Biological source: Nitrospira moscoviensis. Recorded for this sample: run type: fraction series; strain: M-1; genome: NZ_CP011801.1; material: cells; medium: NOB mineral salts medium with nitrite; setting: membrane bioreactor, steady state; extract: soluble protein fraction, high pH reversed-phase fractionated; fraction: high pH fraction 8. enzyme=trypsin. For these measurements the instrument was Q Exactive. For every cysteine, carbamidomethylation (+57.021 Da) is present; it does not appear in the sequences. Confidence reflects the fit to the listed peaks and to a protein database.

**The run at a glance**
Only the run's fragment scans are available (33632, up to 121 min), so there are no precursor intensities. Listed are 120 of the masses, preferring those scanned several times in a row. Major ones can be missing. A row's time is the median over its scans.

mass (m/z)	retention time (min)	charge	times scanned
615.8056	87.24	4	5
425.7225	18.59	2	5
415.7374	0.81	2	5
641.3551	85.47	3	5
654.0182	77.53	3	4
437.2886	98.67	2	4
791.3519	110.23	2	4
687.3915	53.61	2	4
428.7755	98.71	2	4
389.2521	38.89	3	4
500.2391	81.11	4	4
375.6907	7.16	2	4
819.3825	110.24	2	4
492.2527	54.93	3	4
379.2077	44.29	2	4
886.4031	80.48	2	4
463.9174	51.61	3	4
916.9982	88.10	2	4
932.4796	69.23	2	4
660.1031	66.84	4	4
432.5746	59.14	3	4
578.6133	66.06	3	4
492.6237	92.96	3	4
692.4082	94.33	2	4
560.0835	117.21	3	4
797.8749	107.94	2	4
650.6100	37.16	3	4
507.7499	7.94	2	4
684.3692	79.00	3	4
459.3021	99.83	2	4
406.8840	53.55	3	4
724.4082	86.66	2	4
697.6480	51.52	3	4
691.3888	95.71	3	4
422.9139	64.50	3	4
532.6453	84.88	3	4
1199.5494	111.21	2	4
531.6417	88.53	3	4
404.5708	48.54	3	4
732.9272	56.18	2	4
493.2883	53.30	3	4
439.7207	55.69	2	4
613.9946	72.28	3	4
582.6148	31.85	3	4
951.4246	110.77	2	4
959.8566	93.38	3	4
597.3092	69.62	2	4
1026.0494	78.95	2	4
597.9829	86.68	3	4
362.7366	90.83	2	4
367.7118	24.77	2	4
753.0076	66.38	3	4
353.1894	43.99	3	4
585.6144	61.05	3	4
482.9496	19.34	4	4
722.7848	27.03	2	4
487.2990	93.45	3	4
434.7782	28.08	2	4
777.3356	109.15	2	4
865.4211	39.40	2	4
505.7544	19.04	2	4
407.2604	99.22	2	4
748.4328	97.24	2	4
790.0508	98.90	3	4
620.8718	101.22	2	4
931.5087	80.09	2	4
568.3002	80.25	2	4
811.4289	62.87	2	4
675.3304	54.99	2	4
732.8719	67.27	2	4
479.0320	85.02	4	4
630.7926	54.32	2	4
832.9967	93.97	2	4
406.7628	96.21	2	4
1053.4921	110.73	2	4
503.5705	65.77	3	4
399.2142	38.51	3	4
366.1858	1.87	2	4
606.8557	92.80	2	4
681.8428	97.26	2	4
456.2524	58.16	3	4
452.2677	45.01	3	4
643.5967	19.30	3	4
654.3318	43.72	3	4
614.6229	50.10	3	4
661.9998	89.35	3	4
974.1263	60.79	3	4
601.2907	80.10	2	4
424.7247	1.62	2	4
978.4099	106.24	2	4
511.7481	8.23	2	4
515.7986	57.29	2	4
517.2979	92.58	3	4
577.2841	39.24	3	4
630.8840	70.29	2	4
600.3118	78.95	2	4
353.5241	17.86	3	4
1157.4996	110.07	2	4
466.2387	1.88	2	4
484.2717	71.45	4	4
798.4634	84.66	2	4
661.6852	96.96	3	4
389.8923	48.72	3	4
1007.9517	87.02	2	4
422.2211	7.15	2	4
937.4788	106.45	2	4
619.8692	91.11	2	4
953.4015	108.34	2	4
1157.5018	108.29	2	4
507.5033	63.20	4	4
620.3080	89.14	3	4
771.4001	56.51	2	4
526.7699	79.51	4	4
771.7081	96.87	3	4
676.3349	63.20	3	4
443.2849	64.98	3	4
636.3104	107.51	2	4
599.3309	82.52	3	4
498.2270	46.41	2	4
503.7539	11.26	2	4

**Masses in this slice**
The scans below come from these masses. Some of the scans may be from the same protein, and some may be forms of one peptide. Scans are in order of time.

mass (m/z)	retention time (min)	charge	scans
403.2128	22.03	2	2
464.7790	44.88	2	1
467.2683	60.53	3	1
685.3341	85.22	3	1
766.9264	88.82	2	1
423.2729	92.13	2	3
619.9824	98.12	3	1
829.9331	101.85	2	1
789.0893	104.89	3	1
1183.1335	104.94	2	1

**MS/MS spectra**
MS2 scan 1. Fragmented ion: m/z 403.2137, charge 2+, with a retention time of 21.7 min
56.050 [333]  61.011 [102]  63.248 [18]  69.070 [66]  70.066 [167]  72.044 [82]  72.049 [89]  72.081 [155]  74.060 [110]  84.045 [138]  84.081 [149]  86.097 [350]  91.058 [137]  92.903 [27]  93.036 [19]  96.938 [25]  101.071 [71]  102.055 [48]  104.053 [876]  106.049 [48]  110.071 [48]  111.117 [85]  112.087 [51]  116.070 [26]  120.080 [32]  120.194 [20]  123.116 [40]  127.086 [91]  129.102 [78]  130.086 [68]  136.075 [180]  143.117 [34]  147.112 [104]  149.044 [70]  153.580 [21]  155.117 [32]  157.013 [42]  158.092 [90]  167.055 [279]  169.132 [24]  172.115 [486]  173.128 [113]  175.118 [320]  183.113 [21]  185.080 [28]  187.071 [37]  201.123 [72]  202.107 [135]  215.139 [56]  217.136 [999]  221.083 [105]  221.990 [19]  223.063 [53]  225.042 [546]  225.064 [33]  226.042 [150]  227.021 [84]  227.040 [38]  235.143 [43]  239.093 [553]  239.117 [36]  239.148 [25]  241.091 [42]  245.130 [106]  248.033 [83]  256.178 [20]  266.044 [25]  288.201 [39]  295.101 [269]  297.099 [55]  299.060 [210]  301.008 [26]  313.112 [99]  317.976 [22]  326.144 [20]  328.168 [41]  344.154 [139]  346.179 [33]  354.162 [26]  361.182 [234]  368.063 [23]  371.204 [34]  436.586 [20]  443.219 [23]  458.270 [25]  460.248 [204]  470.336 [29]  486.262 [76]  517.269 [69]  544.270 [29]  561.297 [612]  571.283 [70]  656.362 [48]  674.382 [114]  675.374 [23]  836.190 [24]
What each peak is:
175.12	y1
361.18	y3
460.25	y4
561.30	y5
674.38	y6
245.13	b2
346.18	b3
158.09	y1-NH3
344.15	y3-NH3
443.22	y4-NH3
544.27	y5-NH3
656.36	y6-H2O
328.17	b3-H2O
217.14	a2
72.08	imm V
74.06	imm T
84.05	imm E-H2O
86.10	imm L/I
102.06	imm E
104.05	imm M
112.09	imm R-NH3
Best candidate: MLTVGER
Match probability: 99%

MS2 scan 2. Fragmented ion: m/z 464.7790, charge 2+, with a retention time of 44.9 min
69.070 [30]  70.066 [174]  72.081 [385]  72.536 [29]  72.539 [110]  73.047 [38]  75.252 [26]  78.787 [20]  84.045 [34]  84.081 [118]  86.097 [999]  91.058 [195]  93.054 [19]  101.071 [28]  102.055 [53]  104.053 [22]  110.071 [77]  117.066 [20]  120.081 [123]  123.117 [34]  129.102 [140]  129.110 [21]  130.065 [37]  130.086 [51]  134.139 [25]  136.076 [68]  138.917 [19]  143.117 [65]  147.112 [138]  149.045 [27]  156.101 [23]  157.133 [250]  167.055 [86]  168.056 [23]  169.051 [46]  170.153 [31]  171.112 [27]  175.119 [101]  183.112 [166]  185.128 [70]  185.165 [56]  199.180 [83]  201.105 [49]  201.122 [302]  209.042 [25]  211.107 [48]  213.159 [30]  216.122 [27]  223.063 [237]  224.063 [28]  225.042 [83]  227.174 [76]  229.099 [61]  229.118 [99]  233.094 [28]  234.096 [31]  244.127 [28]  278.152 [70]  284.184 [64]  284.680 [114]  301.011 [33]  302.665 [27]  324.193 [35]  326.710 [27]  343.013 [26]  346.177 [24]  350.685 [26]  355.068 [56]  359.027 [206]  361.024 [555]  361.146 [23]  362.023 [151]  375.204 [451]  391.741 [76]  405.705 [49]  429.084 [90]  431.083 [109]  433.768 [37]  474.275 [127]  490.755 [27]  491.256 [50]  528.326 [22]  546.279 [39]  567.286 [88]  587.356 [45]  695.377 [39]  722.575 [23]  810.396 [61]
What each peak is:
147.11	y1
278.15	y2
375.20	y3
474.28	y4
587.36	y5
229.12	b2
129.10	y1-H2O
130.09	y1-NH3
391.74	y7-NH3 2+
211.11	b2-H2O
324.19	b3-H2O
102.06	a1
201.12	a2
70.07	imm P
72.08	imm V
84.05	imm E-H2O
84.08	imm K-NH3
86.10	imm L/I
104.05	imm M
Best candidate: EVIIVPMK
Match probability: 99%

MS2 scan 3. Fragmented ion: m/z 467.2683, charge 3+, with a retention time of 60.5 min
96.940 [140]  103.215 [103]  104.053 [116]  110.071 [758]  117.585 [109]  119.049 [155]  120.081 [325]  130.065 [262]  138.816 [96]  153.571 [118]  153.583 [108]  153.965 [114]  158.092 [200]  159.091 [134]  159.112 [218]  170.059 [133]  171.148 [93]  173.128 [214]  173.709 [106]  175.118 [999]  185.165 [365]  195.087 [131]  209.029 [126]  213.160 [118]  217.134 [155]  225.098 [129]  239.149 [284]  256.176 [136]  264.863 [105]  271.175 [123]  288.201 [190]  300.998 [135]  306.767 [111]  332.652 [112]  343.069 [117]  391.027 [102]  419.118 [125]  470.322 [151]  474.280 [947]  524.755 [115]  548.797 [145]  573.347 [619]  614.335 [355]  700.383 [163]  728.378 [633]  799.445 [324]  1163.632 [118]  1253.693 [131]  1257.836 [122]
What each peak is:
175.12	y1
288.20	y2
474.28	y3
573.35	y4
256.18	b2
614.34	b6
728.38	b7
158.09	y1-NH3
271.18	y2-NH3
239.15	b2-NH3
120.08	b2-NH3 2+
700.38	a7
159.09	imm W
Best candidate: VRPFGGNVVWLR
Match probability: 99%

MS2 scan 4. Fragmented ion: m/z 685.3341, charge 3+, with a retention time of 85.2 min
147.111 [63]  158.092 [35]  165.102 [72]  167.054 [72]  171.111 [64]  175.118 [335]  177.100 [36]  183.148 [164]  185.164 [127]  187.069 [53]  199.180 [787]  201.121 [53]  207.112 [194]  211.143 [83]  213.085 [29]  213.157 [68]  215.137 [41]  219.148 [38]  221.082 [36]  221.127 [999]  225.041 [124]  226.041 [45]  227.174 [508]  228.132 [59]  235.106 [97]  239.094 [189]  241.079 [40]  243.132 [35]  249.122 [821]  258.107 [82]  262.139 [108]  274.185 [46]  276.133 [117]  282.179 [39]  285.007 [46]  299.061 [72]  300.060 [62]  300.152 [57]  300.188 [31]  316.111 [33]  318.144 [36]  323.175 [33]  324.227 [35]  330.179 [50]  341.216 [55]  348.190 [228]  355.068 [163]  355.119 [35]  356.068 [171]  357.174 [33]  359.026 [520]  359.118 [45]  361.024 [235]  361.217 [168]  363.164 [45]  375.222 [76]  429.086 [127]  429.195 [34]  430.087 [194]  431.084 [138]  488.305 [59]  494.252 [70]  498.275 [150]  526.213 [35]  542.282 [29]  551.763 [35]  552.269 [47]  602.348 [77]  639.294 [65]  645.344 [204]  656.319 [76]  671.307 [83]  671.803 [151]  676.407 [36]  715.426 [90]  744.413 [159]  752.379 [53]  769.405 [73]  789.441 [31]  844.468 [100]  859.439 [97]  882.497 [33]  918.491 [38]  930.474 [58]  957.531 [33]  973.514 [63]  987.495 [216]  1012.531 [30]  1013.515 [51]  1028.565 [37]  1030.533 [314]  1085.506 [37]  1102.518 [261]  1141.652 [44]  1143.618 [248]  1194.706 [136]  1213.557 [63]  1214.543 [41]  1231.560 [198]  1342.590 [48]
What each peak is:
175.12	y1
274.19	y2
361.22	y3
498.28	y4
645.34	y5
323.18	y5 2+
744.41	y6
859.44	y7
930.47	y8
987.50	y9
494.25	y9 2+
1102.52	y10
551.76	y10 2+
1231.56	y11
249.12	b2
348.19	b3
158.09	y1-NH3
1213.56	y11-H2O
1214.54	y11-NH3
1342.59	y12-NH3
671.31	y12-H2O 2+
671.80	y12-NH3 2+
330.18	b3-H2O
221.13	a2
282.18	int(VLS-H2O)
300.19	int(VLS)
359.12	int(N[+0.9840]GAD)
363.16	int(SFQ)
552.27	y10 2+ isotope
Best candidate: TFVLSFQEN[+0.9840]GADVFHSVR
Match probability: 99%

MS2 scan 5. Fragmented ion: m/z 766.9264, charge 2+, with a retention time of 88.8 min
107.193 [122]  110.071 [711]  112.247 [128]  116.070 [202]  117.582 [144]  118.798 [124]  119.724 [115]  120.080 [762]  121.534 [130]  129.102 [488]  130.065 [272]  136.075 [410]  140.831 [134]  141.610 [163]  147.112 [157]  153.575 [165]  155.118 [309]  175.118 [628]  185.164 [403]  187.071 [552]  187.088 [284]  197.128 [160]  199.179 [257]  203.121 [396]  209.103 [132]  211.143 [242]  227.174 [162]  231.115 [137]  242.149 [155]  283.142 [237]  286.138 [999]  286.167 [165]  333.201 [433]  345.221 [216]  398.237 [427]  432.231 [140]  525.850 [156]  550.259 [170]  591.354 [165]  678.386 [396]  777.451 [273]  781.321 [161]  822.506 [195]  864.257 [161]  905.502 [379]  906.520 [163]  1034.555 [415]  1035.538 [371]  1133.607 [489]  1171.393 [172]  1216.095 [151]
What each peak is:
175.12	y1
345.22	y3
591.35	y5
678.39	y6
777.45	y7
905.50	y8
1034.56	y9
1133.61	y10
187.07	b2
286.14	b3
120.08	imm F
Best candidate: GEVLVEQVSFVLGR at M+1
Match probability: 99%

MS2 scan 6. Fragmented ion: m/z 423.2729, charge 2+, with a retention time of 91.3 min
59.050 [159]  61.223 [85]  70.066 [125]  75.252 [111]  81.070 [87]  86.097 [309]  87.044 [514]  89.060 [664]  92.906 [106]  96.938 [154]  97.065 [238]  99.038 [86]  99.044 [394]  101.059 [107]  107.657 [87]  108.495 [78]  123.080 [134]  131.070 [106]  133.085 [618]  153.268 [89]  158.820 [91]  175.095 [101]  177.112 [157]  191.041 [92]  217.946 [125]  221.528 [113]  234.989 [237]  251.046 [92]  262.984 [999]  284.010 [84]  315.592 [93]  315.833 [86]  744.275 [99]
What each peak is: no ion series assigned
Best candidate: not identified

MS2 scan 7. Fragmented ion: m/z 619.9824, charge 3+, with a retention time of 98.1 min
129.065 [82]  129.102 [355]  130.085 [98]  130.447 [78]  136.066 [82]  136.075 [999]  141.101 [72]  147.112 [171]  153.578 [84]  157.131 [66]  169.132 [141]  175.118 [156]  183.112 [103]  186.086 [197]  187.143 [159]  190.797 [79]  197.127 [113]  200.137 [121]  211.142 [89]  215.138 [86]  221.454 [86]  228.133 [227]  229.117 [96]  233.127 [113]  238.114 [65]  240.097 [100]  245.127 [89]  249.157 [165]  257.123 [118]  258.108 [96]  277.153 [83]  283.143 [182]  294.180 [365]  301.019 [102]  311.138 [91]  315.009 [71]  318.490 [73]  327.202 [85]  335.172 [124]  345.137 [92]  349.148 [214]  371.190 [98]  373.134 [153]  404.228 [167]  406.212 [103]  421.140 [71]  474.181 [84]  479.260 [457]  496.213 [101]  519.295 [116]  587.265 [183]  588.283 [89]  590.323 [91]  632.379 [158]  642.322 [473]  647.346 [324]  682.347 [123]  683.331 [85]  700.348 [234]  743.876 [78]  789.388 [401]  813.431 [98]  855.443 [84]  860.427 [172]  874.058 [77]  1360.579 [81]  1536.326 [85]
What each peak is:
147.11	y1
294.18	y2
479.26	y4
642.32	y5
789.39	y6
860.43	y7
215.14	b2
587.27	b5
700.35	b6
813.43	b7
129.10	y1-H2O
130.09	y1-NH3
277.15	y2-NH3
404.23	y3-H2O
197.13	b2-H2O
187.14	a2
186.09	int(NA)
200.14	int(LN-CO)
228.13	int(LN)
240.10	int(QE-H2O)
257.12	int(NAA)
258.11	int(QE)
283.14	int(FY-CO)
311.14	int(FY)
345.14	int(TDQ)
349.15	int(YGQ)
371.19	int(QEL)
373.13	int(DQE)
474.18	int(TDQE)
496.21	int(FYGQ)
136.08	imm Y
Best candidate: LTDQELLNAAFYGQFK
Match probability: 99%

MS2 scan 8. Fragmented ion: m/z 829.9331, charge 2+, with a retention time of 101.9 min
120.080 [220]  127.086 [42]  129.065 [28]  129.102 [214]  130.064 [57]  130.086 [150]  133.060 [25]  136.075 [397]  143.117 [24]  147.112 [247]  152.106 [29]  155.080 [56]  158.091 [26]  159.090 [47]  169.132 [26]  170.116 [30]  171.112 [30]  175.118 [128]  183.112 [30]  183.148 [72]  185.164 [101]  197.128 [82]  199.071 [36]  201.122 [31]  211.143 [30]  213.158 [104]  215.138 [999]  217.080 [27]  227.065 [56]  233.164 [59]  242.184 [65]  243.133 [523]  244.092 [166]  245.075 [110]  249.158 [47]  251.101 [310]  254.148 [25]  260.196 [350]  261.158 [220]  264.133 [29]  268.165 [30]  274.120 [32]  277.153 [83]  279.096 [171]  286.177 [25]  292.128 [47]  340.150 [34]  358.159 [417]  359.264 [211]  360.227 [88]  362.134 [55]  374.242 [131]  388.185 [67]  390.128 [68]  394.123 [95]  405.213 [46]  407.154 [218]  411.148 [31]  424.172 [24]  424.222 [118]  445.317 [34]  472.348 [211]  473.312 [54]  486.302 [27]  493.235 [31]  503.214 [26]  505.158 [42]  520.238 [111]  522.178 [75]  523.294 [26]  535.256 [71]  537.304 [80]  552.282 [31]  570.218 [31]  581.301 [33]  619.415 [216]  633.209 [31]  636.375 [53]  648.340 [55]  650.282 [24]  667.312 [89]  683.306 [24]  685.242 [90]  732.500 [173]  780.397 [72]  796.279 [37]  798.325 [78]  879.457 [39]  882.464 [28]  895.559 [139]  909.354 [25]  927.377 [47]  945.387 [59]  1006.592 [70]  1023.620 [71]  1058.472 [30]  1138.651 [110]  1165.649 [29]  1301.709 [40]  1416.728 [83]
What each peak is:
147.11	y1
260.20	y2
359.26	y3
472.35	y4
619.42	y5
732.50	y6
895.56	y7
1023.62	y8
1138.65	y9
1301.71	y10
1416.73	y11
243.13	b2
358.16	b3
927.38	b7
129.10	y1-H2O
130.09	y1-NH3
242.18	y2-H2O
1006.59	y8-NH3
340.15	b3-H2O
503.21	b4-H2O
909.35	b7-H2O
215.14	a2
185.16	int(LV-CO)
213.16	int(LV)
217.08	int(ED-CO)
227.07	int(ED-H2O)
233.16	int(LF-CO)
244.09	int(DQ)
245.08	int(ED)
249.16	int(YL-CO)
251.10	int(DY-CO)
261.16	int(LF)
264.13	int(QY-CO)
277.15	int(YL)
279.10	int(DY)
292.13	int(QY)
360.23	int(FLV)
374.24	int(LFL)
394.12	int(DYD)
405.21	int(QYL)
407.15	int(YDQ)
424.22	int(YLF)
473.31	int(LFLV)
520.24	int(DQYL)
522.18	int(DYDQ)
537.30	int(YLFL)
552.28	int(QYLF)
570.22	int(YDQY)
120.08	imm F
136.08	imm Y
Best candidate: LEDYDQYLFLVLK
Match probability: 99%

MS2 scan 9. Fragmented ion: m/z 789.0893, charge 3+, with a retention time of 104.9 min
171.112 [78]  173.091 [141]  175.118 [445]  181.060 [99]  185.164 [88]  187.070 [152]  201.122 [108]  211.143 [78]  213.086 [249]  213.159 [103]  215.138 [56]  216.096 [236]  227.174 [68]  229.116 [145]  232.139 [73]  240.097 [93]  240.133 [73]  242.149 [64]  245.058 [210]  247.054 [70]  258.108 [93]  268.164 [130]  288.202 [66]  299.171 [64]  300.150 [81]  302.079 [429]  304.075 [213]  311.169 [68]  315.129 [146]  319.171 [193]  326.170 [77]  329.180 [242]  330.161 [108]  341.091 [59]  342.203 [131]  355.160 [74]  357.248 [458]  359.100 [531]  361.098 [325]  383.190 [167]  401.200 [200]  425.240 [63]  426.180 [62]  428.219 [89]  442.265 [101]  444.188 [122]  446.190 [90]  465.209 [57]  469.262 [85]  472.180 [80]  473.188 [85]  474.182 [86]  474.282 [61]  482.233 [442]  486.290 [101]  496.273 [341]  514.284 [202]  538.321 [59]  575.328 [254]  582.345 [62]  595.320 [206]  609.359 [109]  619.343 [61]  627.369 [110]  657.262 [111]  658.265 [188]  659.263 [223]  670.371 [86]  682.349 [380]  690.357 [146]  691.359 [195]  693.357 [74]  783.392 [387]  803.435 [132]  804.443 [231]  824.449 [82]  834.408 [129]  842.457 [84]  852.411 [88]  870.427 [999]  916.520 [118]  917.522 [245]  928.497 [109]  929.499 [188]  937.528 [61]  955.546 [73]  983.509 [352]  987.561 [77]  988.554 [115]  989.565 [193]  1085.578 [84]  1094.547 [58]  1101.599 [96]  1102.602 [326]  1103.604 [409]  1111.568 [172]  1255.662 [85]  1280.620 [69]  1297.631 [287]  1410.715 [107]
What each peak is:
175.12	y1
232.14	y2
319.17	y3
482.23	y4
595.32	y5
682.35	y6
783.39	y7
870.43	y8
983.51	y9
1111.57	y10
1297.63	y12
1410.72	y13
173.09	b2
401.20	b4
514.28	b5
627.37	b6
842.46	b8
955.55	b9
465.21	y4-NH3
852.41	y8-H2O
1094.55	y10-NH3
268.16	b3-H2O
383.19	b4-H2O
496.27	b5-H2O
609.36	b6-H2O
824.45	b8-H2O
937.53	b9-H2O
486.29	a5
311.17	int(ISQ-H2O)
315.13	int(GEQ)
329.18	int(ISQ)
330.16	int(TID)
342.20	int(IDL)
442.27	int(LISQ)
Best candidate: ATIDLISQILGEQLSTSIYSGR
Match probability: 99%

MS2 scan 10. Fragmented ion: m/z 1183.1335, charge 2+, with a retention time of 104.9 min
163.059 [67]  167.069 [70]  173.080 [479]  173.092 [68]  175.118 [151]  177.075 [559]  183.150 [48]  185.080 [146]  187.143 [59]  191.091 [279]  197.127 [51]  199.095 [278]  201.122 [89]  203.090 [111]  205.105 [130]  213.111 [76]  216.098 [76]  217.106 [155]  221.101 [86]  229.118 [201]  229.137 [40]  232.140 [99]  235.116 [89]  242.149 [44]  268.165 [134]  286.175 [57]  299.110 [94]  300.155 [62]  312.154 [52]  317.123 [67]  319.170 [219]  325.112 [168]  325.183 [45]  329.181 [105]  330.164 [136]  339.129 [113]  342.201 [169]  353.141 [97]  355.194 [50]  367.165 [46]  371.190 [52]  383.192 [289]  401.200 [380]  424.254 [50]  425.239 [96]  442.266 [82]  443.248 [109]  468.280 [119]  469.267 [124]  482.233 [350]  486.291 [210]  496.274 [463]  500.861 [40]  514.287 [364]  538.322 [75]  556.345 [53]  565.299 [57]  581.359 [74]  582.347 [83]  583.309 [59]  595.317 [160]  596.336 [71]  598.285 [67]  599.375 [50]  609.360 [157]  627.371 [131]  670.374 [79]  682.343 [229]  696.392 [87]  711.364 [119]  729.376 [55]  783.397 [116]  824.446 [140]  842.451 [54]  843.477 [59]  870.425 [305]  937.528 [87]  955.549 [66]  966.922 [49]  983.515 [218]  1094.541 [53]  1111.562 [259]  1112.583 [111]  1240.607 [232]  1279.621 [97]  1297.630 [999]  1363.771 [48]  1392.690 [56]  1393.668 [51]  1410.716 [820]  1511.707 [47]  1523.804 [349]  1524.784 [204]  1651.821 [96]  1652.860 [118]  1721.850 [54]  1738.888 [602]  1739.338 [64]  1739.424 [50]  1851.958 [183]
The same neutral mass as scan 9, in a different charge state and at about the same time. Shared peaks include that scan's y5, y6, y7, y8, y9, y10, y12 and y13.
What each peak is:
175.12	y1
232.14	y2
319.17	y3
482.23	y4
595.32	y5
682.34	y6
783.40	y7
870.43	y8
983.52	y9
1111.56	y10
1240.61	y11
1297.63	y12
1410.72	y13
1523.80	y14
1738.89	y16
1851.96	y17
173.09	b2
286.18	b3
401.20	b4
514.29	b5
627.37	b6
842.45	b8
955.55	b9
1094.54	y10-NH3
1279.62	y12-H2O
1392.69	y13-H2O
1721.85	y16-NH3
268.17	b3-H2O
383.19	b4-H2O
496.27	b5-H2O
609.36	b6-H2O
696.39	b7-H2O
824.45	b8-H2O
937.53	b9-H2O
486.29	a5
599.38	a6
201.12	int(IS)
216.10	int(SQ)
229.12	int(ID)
242.15	int(QI)
300.16	int(LGE)
312.15	int(TID-H2O)
329.18	int(ISQ)
330.16	int(TID)
342.20	int(IDL)
371.19	int(EQL)
442.27	int(LISQ)
443.25	int(TIDL)
Best candidate: ATIDLISQILGEQLSTSIYSGR
Match probability: 99%

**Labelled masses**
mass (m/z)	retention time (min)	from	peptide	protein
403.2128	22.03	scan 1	MLTVGER	corA
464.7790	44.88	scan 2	EVIIVPMK	Uncharacterized protein (A0A0K2GF33)
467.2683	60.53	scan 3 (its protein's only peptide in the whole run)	VRPFGGNVVWLR	Uncharacterized protein (A0A0K2GIK1) (rests on one peptide)
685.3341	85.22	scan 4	TFVLSFQEN[+0.9840]GADVFHSVR	corA
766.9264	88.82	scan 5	GEVLVEQVSFVLGR at M+1	corA
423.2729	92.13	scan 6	unknown	-
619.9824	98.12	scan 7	LTDQELLNAAFYGQFK	GmrSD restriction endonucleases N-terminal domain-containing protein (A0A0K2GA33)
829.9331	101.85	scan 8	LEDYDQYLFLVLK	corA
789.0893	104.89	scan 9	ATIDLISQILGEQLSTSIYSGR	GmrSD restriction endonucleases N-terminal domain-containing protein (A0A0K2GA33)
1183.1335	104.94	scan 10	ATIDLISQILGEQLSTSIYSGR	GmrSD restriction endonucleases N-terminal domain-containing protein (A0A0K2GA33)

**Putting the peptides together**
- Scans 1, 4, 5 and 8: 4 peptides of Magnesium transport protein CorA (corA, A0A0K2GKM9). These scans cover residues 100-151 of its 351 residues.
- Scans 7, 9 and 10: 2 peptides of GmrSD restriction endonucleases N-terminal domain-containing protein (NITMOv2_1306, A0A0K2GA33). These scans cover residues 154-169 and 244-265 of its 352 residues.